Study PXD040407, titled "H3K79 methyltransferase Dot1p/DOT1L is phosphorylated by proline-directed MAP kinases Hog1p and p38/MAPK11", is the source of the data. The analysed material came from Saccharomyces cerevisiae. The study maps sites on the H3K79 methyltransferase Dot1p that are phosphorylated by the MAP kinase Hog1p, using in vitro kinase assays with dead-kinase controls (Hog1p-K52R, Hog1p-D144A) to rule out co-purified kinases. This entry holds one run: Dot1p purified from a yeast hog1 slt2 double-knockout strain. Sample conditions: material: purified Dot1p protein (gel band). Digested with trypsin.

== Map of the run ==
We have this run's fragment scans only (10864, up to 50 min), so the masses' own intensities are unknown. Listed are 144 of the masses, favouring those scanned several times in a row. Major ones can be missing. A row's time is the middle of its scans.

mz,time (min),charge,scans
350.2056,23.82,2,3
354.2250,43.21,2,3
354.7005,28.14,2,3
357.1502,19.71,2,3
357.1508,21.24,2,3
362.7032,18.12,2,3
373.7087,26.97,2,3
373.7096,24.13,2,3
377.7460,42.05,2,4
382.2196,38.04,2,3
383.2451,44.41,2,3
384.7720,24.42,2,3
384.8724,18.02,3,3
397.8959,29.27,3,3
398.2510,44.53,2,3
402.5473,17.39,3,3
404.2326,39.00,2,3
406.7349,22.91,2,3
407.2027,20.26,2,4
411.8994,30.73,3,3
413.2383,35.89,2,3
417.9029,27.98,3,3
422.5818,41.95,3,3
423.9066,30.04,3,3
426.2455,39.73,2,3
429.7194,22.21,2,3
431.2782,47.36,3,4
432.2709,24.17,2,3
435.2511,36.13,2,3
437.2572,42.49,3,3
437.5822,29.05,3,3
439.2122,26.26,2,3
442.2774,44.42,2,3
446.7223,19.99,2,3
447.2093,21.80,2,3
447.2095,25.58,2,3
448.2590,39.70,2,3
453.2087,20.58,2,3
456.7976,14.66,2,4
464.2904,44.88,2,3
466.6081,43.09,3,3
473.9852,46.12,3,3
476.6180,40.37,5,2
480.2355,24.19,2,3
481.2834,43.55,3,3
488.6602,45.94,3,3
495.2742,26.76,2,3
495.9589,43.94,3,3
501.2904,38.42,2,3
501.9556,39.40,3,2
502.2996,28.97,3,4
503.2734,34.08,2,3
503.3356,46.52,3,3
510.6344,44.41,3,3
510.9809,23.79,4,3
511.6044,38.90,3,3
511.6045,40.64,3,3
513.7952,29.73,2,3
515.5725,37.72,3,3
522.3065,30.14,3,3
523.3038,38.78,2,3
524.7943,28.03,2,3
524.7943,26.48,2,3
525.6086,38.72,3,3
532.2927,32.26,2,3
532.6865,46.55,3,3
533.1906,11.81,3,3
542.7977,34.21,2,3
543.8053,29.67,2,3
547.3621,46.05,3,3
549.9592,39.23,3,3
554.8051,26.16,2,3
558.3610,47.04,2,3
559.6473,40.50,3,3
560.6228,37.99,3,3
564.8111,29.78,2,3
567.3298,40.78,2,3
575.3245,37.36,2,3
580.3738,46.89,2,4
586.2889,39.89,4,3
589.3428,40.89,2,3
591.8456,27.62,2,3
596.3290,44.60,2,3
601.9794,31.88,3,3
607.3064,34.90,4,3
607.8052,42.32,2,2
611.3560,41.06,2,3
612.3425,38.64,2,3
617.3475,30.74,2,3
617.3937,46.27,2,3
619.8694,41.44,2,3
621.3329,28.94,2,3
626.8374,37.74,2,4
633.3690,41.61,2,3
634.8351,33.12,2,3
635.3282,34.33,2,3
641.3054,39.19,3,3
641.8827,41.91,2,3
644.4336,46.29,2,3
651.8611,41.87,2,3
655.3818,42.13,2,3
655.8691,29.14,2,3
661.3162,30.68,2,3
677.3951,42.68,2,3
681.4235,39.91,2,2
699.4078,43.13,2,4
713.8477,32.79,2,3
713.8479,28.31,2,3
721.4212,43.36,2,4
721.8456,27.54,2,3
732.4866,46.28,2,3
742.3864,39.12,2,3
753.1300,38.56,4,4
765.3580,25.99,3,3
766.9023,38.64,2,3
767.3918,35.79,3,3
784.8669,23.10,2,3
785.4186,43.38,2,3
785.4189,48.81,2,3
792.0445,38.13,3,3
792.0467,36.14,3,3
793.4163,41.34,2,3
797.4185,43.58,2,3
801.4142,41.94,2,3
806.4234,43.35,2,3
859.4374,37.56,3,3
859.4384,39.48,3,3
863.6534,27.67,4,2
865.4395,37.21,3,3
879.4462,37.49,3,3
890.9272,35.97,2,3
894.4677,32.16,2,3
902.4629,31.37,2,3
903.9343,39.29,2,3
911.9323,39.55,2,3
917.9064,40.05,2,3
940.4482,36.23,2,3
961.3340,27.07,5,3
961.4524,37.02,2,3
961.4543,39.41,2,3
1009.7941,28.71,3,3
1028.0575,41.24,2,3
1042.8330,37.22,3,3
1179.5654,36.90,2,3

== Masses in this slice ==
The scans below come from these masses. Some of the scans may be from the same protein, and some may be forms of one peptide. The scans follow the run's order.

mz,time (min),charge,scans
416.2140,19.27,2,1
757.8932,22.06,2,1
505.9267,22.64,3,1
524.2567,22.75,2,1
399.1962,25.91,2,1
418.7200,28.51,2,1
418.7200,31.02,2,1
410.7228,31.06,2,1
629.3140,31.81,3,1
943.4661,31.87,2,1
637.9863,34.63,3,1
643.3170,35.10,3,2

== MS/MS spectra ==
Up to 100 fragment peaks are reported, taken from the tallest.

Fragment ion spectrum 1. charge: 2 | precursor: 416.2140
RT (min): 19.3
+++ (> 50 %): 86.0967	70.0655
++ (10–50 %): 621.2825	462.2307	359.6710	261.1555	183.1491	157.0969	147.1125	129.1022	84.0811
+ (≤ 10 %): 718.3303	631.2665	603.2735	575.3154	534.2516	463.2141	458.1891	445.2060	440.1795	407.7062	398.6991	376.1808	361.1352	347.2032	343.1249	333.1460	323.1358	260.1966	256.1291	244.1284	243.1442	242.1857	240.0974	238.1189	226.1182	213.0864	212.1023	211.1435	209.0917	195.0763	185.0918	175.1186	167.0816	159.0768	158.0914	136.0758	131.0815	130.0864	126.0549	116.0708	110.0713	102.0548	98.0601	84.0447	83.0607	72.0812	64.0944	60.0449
Leading candidate: LPSASDNK [very high]
Protein: Protein SSD1 (SSD1, P24276)
Fragment annotation: y1+ (147.1125), y2+ (261.1555), y3+ (376.1808), y4+ (463.2141), y5+ (534.2516), y6+ (621.2825), y7+ (718.3303), y7++ (359.6710), b2+ (211.1435), y1-H2O+ (129.1022), y1-NH3+ (130.0864), y2-H2O+ (243.1442), y2-NH3+ (244.1284), y4-H2O+ (445.2060), y6-H2O+ (603.2735), a2+ (183.1491), int SA-CO (131.0815), int PS-CO (157.0969), int SA (159.0768), int PS-H2O (167.0816), int PS (185.0918), int PSA-H2O (238.1189), int PSA (256.1291), int SASD (361.1352), int PSASD (458.1891), immonium S (60.0449), immonium P (70.0655), immonium K-NH3 (84.0811), immonium L/I (86.0967)

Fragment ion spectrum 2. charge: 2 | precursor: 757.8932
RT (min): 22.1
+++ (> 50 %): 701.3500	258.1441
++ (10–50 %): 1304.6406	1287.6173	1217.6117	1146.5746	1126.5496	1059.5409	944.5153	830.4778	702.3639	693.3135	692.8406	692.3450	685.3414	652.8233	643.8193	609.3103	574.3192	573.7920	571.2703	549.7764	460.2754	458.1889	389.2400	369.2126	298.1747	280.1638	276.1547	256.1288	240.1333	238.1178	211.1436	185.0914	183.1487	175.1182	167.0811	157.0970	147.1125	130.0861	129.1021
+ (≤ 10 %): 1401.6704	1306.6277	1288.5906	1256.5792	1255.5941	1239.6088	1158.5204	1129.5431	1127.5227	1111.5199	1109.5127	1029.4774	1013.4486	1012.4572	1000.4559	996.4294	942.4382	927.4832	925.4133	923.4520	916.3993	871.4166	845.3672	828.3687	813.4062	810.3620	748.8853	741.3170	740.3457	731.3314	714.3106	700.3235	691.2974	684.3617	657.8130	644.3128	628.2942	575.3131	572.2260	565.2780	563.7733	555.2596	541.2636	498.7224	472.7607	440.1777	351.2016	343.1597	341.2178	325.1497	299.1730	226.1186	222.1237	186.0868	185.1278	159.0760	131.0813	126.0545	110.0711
Compared with scan 1, the neutral mass is about 683.36 Da heavier. The peaks in common include that scan's b2+ and y1+. Shifted by that mass: scan 1's y2+ to 944.5153 (y8+ here), y3+ to 1059.5409 (y9+ here), y4+ to 1146.5746 (y10+ here), y5+ to 1217.6117 (y11+ here), y6+ to 1304.6406 (y12+ here).
Leading candidate: LPSASDNKQNALEK [very high]
Protein: Protein SSD1 (SSD1, P24276)
Fragment annotation: y1+ (147.1125), y2+ (276.1547), y3+ (389.2400), y4+ (460.2754), y5+ (574.3192), y7+ (830.4778), y8+ (944.5153), y8++ (472.7607), y9+ (1059.5409), y10+ (1146.5746), y10++ (573.7920), y11+ (1217.6117), y11++ (609.3103), y12+ (1304.6406), y12++ (652.8233), y13++ (701.3500), b2+ (211.1436), b3+ (298.1747), b4+ (369.2126), b6+ (571.2703), b8+ (813.4062), b11+ (1126.5496), b11++ (563.7733), y1-H2O+ (129.1021), y1-NH3+ (130.0861), y2-H2O+ (258.1441), y6-H2O+ (684.3617), y8-NH3+ (927.4832), y10-NH3+ (1129.5431), y10-NH3++ (565.2780), y12-NH3+ (1287.6173), y12-H2O++ (643.8193), y12-NH3++ (644.3128), y13-H2O++ (692.3450), y13-NH3++ (692.8406), b3-H2O+ (280.1638), b4-H2O+ (351.2016), b9-H2O+ (923.4520), b11-NH3+ (1109.5127), b11-NH3++ (555.2596), a2+ (183.1487), a4+ (341.2178), p-H2O++ (748.8853), int SA-CO (131.0813), int PS-CO (157.0970), int SA (159.0760), int PS-H2O (167.0811), int PS (185.0914), int AL (185.1278), int NA (186.0868), int PSA-H2O (238.1178), int PSA (256.1288), int NAL (299.1730), int PSAS (343.1597), int PSASD (458.1889), int PSASDN (572.2260)

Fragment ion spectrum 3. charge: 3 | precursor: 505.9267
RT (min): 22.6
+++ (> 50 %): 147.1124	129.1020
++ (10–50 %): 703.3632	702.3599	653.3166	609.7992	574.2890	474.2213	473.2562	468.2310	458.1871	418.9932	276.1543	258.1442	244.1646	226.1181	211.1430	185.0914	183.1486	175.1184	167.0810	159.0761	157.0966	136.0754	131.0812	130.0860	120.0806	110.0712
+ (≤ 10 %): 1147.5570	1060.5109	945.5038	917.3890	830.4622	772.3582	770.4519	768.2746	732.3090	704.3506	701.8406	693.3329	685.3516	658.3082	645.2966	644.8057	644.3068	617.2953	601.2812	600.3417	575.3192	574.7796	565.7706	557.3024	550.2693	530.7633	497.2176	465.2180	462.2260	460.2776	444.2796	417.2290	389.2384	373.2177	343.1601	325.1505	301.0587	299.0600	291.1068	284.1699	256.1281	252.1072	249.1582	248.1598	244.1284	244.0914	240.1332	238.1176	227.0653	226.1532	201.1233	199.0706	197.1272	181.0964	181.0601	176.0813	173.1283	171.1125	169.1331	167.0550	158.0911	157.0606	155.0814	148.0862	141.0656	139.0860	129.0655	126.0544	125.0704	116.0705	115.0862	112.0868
Against scan 2, this peptide measures about 0.99 Da heavier. Recurring here: that scan's b2+, y1+, y2+, y3+ and y4+. Shifted by that mass, divided by the ion's charge: scan 2's y8+ to 945.5038, y8++ to 473.2562, y9+ to 1060.5109, y10+ to 1147.5570, y10++ to 574.2890.
Leading candidate: LPSASDNKQN(+0.98)ALEK [moderate]; else LPSASDNKQ(+0.98)NALEK [very low]
The fragments leave the site open.
Protein: Protein SSD1 (SSD1, P24276)
Fragment annotation, taking the likeliest candidate: y1+ (147.1124), y2+ (276.1543), y3+ (389.2384), y4+ (460.2776), y6+ (703.3632), y8+ (945.5038), y8++ (473.2562), y9+ (1060.5109), y9++ (530.7633), y10+ (1147.5570), y10++ (574.2890), y11++ (609.7992), y12++ (653.3166), y13++ (701.8406), y13+++ (468.2310), b2+ (211.1430), y1-H2O+ (129.1020), y1-NH3+ (130.0860), y2-H2O+ (258.1442), y6-H2O+ (685.3516), y10-NH3++ (565.7706), y11-NH3++ (601.2812), y12-H2O++ (644.3068), y12-NH3++ (644.8057), y13-NH3++ (693.3329), b9-H2O++ (462.2260), a2+ (183.1486), int PSA-H2O (238.1176), int PSA (256.1281), int PSAS (343.1601), int PSASD (458.1871)

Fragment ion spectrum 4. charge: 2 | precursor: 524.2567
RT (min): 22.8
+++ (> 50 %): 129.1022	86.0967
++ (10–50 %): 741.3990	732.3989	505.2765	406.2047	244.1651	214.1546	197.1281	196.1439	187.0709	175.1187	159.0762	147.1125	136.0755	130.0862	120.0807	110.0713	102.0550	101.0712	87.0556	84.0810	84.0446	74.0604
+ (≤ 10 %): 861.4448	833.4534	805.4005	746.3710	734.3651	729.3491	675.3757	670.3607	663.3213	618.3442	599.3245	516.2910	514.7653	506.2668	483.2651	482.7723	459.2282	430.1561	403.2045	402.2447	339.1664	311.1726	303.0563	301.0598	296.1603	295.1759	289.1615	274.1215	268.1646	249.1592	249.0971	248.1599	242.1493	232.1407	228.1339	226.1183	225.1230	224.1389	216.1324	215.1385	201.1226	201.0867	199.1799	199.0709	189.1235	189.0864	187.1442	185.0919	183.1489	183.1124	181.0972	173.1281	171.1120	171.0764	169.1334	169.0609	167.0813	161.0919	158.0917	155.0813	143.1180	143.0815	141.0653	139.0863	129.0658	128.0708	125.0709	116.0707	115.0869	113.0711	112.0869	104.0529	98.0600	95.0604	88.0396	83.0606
Leading candidate: DAEGGIVSSGR [very high]
Protein: SAGA complex/transcription factor TFIID complex subunit TAF5 (TAF5, P38129)
Fragment annotation: y1+ (175.1187), y2+ (232.1407), y4+ (406.2047), y5+ (505.2765), y7+ (675.3757), y8+ (732.3989), y9+ (861.4448), b2+ (187.0709), b5+ (430.1561), b8+ (729.3491), y1-NH3+ (158.0917), b2-H2O+ (169.0609), a1+ (88.0396), a2+ (159.0762), int GGI (228.1339), immonium E-H2O (84.0446), immonium L/I (86.0967), immonium E (102.0550), immonium R-NH3 (112.0869)

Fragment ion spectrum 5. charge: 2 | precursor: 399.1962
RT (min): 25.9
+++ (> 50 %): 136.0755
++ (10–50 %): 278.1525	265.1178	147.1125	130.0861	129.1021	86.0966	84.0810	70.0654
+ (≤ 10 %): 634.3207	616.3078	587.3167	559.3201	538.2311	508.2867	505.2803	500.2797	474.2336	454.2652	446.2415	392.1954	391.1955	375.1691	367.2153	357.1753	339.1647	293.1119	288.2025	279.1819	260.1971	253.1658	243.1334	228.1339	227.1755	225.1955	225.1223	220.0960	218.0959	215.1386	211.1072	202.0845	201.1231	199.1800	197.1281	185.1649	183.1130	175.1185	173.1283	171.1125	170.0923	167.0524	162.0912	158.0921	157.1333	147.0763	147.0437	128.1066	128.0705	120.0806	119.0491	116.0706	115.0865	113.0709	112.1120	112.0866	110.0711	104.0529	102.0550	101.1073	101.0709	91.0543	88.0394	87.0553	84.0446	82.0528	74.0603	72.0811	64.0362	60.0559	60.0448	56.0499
Leading candidate: AVGEYMK [high]
Protein: Signal recognition particle subunit SEC65 (SEC65, P29478)
Fragment annotation: y1+ (147.1125), y2+ (278.1525), b2+ (171.1125), b3+ (228.1339), b4+ (357.1753), y1-H2O+ (129.1021), y1-NH3+ (130.0861), b4-H2O+ (339.1647), immonium V (72.0811), immonium E-H2O (84.0446), immonium K-NH3 (84.0810), immonium K (101.1073), immonium E (102.0550), immonium M (104.0529), immonium Y (136.0755)

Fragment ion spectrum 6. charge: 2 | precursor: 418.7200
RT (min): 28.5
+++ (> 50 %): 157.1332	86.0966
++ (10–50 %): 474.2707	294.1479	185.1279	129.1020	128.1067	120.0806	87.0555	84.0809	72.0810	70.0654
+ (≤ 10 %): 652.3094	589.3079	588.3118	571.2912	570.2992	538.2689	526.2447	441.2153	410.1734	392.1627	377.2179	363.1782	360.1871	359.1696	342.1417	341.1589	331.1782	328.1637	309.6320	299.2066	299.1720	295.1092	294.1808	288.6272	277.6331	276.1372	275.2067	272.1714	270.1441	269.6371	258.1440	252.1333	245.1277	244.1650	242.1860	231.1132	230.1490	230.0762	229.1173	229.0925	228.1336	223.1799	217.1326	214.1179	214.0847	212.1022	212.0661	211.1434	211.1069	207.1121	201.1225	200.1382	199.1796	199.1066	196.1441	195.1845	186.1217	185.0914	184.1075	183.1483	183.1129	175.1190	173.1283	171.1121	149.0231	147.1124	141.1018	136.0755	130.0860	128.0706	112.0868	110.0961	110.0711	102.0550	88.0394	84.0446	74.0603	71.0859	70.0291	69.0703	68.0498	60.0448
Leading candidate: ALNPFM(+15.99)K [very high]
Protein: Protein SSD1 (SSD1, P24276)
Fragment annotation: y1+ (147.1124), y2+ (294.1479), y3+ (441.2153), y4+ (538.2689), y4++ (269.6371), y5+ (652.3094), b2+ (185.1279), b3+ (299.1720), y1-H2O+ (129.1020), y1-NH3+ (130.0860), y2-CH4SO+ (230.1490), y2-H2O+ (276.1372), y3-CH4SO+ (377.2179), y4-CH4SO+ (474.2707), y5-CH4SO+ (588.3118), a2+ (157.1332), int NP-CO (184.1075), int LN-CO (200.1382), int NP (212.1022), int PF-CO (217.1326), int LN (228.1336), int PF (245.1277), int FM(+15.99) (295.1092), int NPF (359.1696), int PFM(+15.99) (392.1627), immonium P (70.0654), immonium K-NH3 (84.0809), immonium L/I (86.0966), immonium N (87.0555), immonium F (120.0806)

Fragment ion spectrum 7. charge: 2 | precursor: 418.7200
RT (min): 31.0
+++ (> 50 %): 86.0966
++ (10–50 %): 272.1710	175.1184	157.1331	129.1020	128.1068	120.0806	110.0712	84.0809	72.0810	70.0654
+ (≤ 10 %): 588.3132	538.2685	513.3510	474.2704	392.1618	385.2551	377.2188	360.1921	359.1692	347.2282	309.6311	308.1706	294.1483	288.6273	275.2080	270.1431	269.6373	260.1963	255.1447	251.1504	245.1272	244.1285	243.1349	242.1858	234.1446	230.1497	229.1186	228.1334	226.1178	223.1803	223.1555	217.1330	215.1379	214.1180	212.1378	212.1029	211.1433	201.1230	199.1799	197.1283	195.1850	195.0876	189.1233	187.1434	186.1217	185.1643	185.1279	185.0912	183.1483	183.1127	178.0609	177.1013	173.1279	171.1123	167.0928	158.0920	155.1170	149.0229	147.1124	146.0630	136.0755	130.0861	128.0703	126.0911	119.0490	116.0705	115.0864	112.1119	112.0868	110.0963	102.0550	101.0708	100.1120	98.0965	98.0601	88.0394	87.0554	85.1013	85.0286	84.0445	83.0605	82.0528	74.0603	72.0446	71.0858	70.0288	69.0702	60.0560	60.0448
Same precursor as scan 6, but 3 min later. Recurring here: scan 6's b2+, y1+, y2+, y4+ and y4++.
Leading candidate: ALNPFM(+15.99)K [high]
Protein: Protein SSD1 (SSD1, P24276)
Fragment annotation: y1+ (147.1124), y2+ (294.1483), y4+ (538.2685), y4++ (269.6373), b2+ (185.1279), y1-H2O+ (129.1020), y1-NH3+ (130.0861), y2-CH4SO+ (230.1497), y3-CH4SO+ (377.2188), y4-CH4SO+ (474.2704), y5-CH4SO+ (588.3132), a2+ (157.1331), int NPF (359.1692), int PFM(+15.99) (392.1618), immonium P (70.0654), immonium K-NH3 (84.0809), immonium L/I (86.0966), immonium N (87.0554), immonium F (120.0806)

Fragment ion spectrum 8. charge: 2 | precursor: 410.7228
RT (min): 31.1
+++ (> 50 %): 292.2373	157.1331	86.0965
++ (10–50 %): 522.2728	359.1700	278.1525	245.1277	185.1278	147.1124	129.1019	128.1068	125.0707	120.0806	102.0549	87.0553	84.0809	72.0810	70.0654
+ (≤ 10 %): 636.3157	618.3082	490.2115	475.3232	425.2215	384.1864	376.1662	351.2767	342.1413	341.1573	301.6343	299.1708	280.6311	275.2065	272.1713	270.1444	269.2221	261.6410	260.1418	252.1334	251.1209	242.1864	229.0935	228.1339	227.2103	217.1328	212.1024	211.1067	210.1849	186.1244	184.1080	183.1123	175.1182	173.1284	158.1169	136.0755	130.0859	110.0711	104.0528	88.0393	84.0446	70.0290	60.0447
Compared with scan 6, this peptide measures about 15.99 Da lighter. The peaks in common include scan 6's b2+, b3+ and y1+. Shifted by that mass, divided by the ion's charge: that scan's y2+ to 278.1525, y3+ to 425.2215, y4+ to 522.2728, y4++ to 261.6410, y5+ to 636.3157.
Leading candidate: ALNPFMK [very high]
Protein: Protein SSD1 (SSD1, P24276)
Fragment annotation: y1+ (147.1124), y2+ (278.1525), y3+ (425.2215), y4+ (522.2728), y4++ (261.6410), y5+ (636.3157), b2+ (185.1278), b3+ (299.1708), y1-H2O+ (129.1019), y1-NH3+ (130.0859), y2-H2O+ (260.1418), a2+ (157.1331), int NP-CO (184.1080), int NP (212.1024), int PF-CO (217.1328), int LN (228.1339), int PF (245.1277), int NPF (359.1700), int PFM (376.1662), int NPFM (490.2115), immonium P (70.0654), immonium K-NH3 (84.0809), immonium L/I (86.0965), immonium N (87.0553), immonium M (104.0528), immonium F (120.0806)

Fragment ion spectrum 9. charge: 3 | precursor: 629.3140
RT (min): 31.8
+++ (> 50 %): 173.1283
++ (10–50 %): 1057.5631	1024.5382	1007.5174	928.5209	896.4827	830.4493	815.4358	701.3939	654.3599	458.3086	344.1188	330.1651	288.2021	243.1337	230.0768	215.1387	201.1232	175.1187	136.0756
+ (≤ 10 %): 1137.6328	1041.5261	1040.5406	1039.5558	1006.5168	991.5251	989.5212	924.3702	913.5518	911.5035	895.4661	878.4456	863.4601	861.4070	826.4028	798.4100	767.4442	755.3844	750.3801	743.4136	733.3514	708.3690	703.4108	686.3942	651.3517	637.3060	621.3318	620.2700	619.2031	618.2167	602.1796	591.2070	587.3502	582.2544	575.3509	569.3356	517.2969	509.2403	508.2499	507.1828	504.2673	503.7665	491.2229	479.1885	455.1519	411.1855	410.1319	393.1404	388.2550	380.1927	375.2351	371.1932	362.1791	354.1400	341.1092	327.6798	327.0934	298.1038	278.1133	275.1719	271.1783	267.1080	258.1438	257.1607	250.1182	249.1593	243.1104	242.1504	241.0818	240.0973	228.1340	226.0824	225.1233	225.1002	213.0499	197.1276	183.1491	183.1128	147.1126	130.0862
Leading candidate: IENDNYIQEIHELQK [very high]
Protein: Protein SSD1 (SSD1, P24276)
Fragment annotation: y1+ (147.1126), y2+ (275.1719), y3+ (388.2550), y4+ (517.2969), y5+ (654.3599), y5++ (327.6798), y6+ (767.4442), y7+ (896.4827), y8+ (1024.5382), y9+ (1137.6328), b2+ (243.1337), y1-NH3+ (130.0862), y2-H2O+ (257.1607), y2-NH3+ (258.1438), y8-H2O+ (1006.5168), y8-NH3+ (1007.5174), y8-H2O++ (503.7665), y8-NH3++ (504.2673), b2-H2O+ (225.1233), b14-H2O++ (861.4070), a2+ (215.1387), int NDN (344.1188), int EIH-H2O (362.1791), int IQE (371.1932), int EIH (380.1927), int DNY (393.1404), int NDNY (507.1828), int QEIH (508.2499), immonium Y (136.0756)

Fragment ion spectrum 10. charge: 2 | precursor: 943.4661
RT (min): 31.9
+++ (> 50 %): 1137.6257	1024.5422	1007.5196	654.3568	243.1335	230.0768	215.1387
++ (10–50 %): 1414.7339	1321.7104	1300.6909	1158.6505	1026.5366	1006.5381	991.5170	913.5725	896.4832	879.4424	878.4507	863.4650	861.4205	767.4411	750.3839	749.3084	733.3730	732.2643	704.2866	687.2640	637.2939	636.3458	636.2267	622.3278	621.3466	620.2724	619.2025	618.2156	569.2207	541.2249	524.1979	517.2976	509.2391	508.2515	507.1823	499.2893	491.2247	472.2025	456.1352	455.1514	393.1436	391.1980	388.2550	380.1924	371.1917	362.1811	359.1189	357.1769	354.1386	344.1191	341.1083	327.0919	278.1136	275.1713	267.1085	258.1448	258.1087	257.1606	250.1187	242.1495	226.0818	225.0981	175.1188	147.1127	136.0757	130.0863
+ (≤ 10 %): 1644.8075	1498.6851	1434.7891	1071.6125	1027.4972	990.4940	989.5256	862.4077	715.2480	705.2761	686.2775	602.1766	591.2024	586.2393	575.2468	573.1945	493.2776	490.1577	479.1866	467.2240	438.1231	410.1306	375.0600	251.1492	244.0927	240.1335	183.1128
Same neutral mass as scan 9, at another charge and at about the same time. Recurring here: that scan's y2+, y3+, y4+, y5+, y6+, y7+, y8+ and y9+.
Leading candidate: IENDNYIQEIHELQK [very high]
Protein: Protein SSD1 (SSD1, P24276)
Fragment annotation: y1+ (147.1127), y2+ (275.1713), y3+ (388.2550), y4+ (517.2976), y5+ (654.3568), y6+ (767.4411), y7+ (896.4832), y8+ (1024.5422), y9+ (1137.6257), y10+ (1300.6909), y11+ (1414.7339), b2+ (243.1335), b3+ (357.1769), b4+ (472.2025), b6+ (749.3084), b12+ (1498.6851), y1-NH3+ (130.0863), y2-H2O+ (257.1606), y2-NH3+ (258.1448), y4-H2O+ (499.2893), y5-H2O+ (636.3458), y8-H2O+ (1006.5381), y8-NH3+ (1007.5196), b5-NH3+ (569.2207), a2+ (215.1387), int EN-H2O (226.0818), int ND (230.0768), int IQ (242.1495), int EN (244.0927), int NY-CO (250.1187), int IH (251.1492), int QE (258.1087), int HE (267.1085), int NY (278.1136), int END-H2O (341.1083), int NDN (344.1191), int END (359.1189), int EIH-H2O (362.1811), int IQE (371.1917), int EIH (380.1924), int NYI (391.1980), int DNY (393.1436), int IHEL (493.2776), int NDNY (507.1823), int QEIH (508.2515), int EIHE (509.2391), immonium Y (136.0757)

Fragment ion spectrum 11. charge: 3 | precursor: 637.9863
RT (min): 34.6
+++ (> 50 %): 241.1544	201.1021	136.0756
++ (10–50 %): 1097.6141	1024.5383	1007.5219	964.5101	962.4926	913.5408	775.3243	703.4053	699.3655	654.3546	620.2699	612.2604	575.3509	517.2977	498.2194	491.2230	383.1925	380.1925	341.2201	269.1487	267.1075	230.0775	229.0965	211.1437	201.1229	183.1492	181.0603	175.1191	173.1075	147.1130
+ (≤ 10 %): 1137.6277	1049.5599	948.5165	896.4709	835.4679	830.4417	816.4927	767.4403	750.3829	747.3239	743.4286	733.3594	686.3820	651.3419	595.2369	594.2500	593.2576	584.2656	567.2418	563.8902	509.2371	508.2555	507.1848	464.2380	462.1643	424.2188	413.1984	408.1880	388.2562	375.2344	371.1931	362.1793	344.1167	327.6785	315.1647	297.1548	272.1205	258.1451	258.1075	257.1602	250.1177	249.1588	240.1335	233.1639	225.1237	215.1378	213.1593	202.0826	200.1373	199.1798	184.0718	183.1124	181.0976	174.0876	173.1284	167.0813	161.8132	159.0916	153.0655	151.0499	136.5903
Relative to scan 9, the neutral mass is about 26.02 Da heavier. Shared peaks include that scan's y3+, y4+, y5+, y5++, y6+, y7+, y8+ and y9+. Moved by the same mass: that scan's b2+ to 269.1487.
Leading candidate: (+26.02)-IENDNYIQEIHELQK [high]
Protein: Protein SSD1 (SSD1, P24276)
Fragment annotation: y1+ (147.1130), y3+ (388.2562), y4+ (517.2977), y5+ (654.3546), y5++ (327.6785), y6+ (767.4403), y7+ (896.4709), y8+ (1024.5383), y9+ (1137.6277), b2+ (269.1487), b3+ (383.1925), b4+ (498.2194), b5+ (612.2604), b6+ (775.3243), y2-H2O+ (257.1602), y2-NH3+ (258.1451), y8-NH3+ (1007.5219), y11-NH3++ (699.3655), b5-H2O+ (594.2500), b5-NH3+ (595.2369), a2+ (241.1544), a5+ (584.2656), int NDN (344.1167), int EIH-H2O (362.1793), int IQE (371.1931), int EIH (380.1925), int NDNY (507.1848), int EIHE (509.2371), immonium Y (136.0756)

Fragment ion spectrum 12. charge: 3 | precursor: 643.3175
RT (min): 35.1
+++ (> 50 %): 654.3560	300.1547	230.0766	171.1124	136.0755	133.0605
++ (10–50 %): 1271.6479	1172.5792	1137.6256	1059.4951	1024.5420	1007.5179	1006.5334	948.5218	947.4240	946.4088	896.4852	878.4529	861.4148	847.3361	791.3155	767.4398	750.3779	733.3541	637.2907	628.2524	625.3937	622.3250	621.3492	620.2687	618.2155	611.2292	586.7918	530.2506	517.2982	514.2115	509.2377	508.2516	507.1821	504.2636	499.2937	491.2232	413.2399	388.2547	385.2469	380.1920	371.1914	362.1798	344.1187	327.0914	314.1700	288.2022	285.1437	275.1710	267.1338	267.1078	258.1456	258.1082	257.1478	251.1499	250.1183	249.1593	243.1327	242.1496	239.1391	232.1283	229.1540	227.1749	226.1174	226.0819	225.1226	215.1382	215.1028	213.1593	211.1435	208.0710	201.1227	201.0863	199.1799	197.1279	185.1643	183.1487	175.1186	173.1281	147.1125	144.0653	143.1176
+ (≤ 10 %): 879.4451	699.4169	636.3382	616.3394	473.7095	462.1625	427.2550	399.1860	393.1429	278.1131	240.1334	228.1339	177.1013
Relative to scan 9, this peptide measures about 42.01 Da heavier. Recurring here: scan 9's y2+, y3+, y4+, y5+, y6+, y7+, y8+ and y9+. Moved by the same mass: that scan's b2+ to 285.1437.
Leading candidate: (+42.01)-IENDNYIQEIHELQK [high]
Protein: Protein SSD1 (SSD1, P24276)
Fragment annotation: y1+ (147.1125), y2+ (275.1710), y3+ (388.2547), y4+ (517.2982), y5+ (654.3560), y6+ (767.4398), y7+ (896.4852), y8+ (1024.5420), y9+ (1137.6256), b2+ (285.1437), b3+ (399.1860), b4+ (514.2115), b5+ (628.2524), b6+ (791.3155), y2-NH3+ (258.1456), y8-H2O+ (1006.5334), y8-NH3+ (1007.5179), y8-NH3++ (504.2636), b2-H2O+ (267.1338), b5-NH3+ (611.2292), a2+ (257.1478), a3+ (371.1914), int NDN (344.1187), int EIH-H2O (362.1798), int EIH (380.1920), int DNY (393.1429), int NDNY (507.1821), int QEIH (508.2516), int EIHE (509.2377), immonium Y (136.0755)

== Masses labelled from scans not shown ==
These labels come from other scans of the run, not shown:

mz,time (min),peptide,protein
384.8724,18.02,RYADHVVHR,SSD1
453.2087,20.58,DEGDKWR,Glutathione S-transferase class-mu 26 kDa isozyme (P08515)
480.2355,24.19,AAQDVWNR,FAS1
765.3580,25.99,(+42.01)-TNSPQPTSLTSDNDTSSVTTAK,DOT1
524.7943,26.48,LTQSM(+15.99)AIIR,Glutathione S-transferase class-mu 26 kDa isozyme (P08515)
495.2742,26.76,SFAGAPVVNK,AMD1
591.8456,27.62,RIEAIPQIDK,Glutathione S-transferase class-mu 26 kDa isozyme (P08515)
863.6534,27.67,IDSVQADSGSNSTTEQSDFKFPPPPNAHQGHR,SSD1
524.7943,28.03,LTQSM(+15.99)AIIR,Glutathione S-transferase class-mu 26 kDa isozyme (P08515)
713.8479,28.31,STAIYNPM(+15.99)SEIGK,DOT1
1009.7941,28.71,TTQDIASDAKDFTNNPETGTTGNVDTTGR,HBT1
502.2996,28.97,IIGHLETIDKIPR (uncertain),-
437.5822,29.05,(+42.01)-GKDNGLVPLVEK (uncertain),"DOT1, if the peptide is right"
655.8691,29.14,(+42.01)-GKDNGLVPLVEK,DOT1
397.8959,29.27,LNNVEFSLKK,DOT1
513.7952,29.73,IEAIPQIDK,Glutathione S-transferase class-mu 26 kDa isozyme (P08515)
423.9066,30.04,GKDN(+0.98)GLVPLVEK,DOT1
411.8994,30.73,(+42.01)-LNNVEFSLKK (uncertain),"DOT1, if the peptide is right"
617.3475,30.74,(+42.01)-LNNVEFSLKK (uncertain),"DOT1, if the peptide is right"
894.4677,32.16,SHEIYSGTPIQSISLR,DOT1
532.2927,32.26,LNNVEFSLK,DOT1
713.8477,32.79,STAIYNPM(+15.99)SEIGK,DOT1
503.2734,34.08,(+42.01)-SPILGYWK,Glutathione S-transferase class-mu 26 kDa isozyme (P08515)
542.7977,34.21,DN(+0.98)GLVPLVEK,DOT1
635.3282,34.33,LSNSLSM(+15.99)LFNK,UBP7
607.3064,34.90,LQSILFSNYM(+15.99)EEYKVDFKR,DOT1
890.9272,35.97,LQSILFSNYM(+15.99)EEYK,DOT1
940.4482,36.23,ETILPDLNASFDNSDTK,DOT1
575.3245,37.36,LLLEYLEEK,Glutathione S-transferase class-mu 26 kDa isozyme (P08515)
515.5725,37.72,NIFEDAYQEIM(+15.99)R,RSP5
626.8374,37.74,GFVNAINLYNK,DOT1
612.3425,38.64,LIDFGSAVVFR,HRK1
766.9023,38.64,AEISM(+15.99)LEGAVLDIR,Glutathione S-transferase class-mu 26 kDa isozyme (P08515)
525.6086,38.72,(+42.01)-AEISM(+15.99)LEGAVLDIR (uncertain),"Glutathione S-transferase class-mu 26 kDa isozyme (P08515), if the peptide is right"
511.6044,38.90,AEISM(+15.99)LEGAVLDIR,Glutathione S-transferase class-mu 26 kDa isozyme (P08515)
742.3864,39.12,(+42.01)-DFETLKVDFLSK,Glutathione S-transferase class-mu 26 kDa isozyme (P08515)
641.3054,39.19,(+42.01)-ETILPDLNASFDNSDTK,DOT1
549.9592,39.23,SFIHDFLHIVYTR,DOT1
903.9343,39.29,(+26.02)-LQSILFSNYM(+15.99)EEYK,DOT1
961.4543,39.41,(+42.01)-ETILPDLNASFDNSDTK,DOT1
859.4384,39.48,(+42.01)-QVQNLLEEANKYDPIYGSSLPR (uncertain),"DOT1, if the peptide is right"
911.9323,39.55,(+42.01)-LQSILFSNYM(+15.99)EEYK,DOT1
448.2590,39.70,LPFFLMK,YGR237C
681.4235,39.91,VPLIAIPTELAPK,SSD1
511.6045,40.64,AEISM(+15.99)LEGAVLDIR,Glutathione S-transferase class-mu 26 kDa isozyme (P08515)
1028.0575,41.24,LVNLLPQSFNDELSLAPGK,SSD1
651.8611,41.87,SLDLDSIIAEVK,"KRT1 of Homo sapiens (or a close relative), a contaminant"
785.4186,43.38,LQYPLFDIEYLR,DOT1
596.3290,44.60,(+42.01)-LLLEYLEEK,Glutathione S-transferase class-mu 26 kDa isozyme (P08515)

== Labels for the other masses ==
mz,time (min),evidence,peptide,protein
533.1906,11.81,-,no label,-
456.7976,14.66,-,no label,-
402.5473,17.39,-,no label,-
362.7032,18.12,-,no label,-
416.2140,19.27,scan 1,LPSASDNK,SSD1
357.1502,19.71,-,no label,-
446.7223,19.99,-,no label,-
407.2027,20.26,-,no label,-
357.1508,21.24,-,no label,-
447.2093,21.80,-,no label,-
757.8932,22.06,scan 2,LPSASDNKQNALEK,SSD1
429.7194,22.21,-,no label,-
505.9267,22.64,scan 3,LPSASDNKQN(+0.98)ALEK (site uncertain),SSD1
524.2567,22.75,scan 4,DAEGGIVSSGR,TAF5
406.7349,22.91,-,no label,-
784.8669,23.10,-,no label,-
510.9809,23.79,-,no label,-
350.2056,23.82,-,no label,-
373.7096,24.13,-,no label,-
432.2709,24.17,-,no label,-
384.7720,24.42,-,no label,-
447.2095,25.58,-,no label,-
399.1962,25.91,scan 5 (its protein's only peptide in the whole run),AVGEYMK,SEC65 (rests on one peptide)
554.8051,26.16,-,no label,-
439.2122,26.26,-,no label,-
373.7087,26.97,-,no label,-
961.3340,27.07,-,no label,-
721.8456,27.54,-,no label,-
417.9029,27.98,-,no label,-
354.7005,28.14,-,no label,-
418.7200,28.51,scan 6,ALNPFM(+15.99)K,SSD1
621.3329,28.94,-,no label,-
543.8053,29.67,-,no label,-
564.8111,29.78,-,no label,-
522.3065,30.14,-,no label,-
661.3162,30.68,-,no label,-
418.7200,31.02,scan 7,ALNPFM(+15.99)K,SSD1
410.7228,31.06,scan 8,ALNPFMK,SSD1
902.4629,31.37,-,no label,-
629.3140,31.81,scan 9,IENDNYIQEIHELQK,SSD1
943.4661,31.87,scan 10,IENDNYIQEIHELQK,SSD1
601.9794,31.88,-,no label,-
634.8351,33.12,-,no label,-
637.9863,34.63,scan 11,(+26.02)-IENDNYIQEIHELQK,SSD1
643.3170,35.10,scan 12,(+42.01)-IENDNYIQEIHELQK,SSD1
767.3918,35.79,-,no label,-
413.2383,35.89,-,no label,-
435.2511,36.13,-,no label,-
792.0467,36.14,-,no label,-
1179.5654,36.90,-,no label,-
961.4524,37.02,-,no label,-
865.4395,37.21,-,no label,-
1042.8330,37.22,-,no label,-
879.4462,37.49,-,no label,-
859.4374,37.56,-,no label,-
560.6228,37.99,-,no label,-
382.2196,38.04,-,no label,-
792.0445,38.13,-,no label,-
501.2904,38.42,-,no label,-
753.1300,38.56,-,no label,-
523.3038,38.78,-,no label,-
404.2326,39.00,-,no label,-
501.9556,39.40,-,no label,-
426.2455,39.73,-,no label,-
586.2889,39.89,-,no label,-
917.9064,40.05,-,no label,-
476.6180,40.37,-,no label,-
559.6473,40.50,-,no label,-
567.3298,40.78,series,"likely an ethoxylated polymer, one of a series 44.026 Da apart in neutral mass",-
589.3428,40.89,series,"likely an ethoxylated polymer, one of a series 44.026 Da apart in neutral mass",-
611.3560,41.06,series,"likely an ethoxylated polymer, one of a series 44.026 Da apart in neutral mass",-
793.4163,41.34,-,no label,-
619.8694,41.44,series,"likely an ethoxylated polymer, one of a series 44.026 Da apart in neutral mass",-
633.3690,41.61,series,"likely an ethoxylated polymer, one of a series 44.026 Da apart in neutral mass",-
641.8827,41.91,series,"likely an ethoxylated polymer, one of a series 44.026 Da apart in neutral mass",-
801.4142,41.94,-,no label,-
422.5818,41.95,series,"likely an ethoxylated polymer, one of a series 44.026 Da apart in neutral mass",-
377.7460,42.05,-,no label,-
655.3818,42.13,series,"likely an ethoxylated polymer, one of a series 44.026 Da apart in neutral mass",-
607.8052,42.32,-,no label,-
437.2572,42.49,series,"likely an ethoxylated polymer, one of a series 44.026 Da apart in neutral mass",-
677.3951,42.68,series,"likely an ethoxylated polymer, one of a series 44.026 Da apart in neutral mass",-
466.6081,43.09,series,"likely an ethoxylated polymer, one of a series 44.026 Da apart in neutral mass",-
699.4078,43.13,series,"likely an ethoxylated polymer, one of a series 44.026 Da apart in neutral mass",-
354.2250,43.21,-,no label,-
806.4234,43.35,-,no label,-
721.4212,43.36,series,"likely an ethoxylated polymer, one of a series 44.026 Da apart in neutral mass",-
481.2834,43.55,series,"likely an ethoxylated polymer, one of a series 44.026 Da apart in neutral mass",-
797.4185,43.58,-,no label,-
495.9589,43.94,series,"likely an ethoxylated polymer, one of a series 44.026 Da apart in neutral mass",-
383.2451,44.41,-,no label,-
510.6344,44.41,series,"likely an ethoxylated polymer, one of a series 44.026 Da apart in neutral mass",-
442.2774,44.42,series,"likely an ethoxylated polymer, one of a series 44.026 Da apart in neutral mass",-
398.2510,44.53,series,"likely an ethoxylated polymer, one of a series 44.026 Da apart in neutral mass",-
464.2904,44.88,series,"likely an ethoxylated polymer, one of a series 44.026 Da apart in neutral mass",-
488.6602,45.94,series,"likely an ethoxylated polymer, one of a series 44.026 Da apart in neutral mass",-
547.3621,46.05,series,"likely an ethoxylated polymer, one of a series 44.026 Da apart in neutral mass",-
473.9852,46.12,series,"likely an ethoxylated polymer, one of a series 44.026 Da apart in neutral mass",-
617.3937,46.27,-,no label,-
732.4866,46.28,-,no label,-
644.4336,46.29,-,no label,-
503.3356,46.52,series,"likely an ethoxylated polymer, one of a series 44.026 Da apart in neutral mass",-
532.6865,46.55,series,"likely an ethoxylated polymer, one of a series 44.026 Da apart in neutral mass",-
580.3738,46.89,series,"likely an ethoxylated polymer, one of a series 44.026 Da apart in neutral mass",-
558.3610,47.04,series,"likely an ethoxylated polymer, one of a series 44.026 Da apart in neutral mass",-
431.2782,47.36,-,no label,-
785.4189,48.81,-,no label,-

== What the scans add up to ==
- Scans 1, 2, 3, 6, 7, 8, 9, 10, 11 and 12: 4 peptides of Protein SSD1 (SSD1, P24276). These scans cover residues 1186-1199, 1208-1222 and 1242-1248 of its 1250 residues.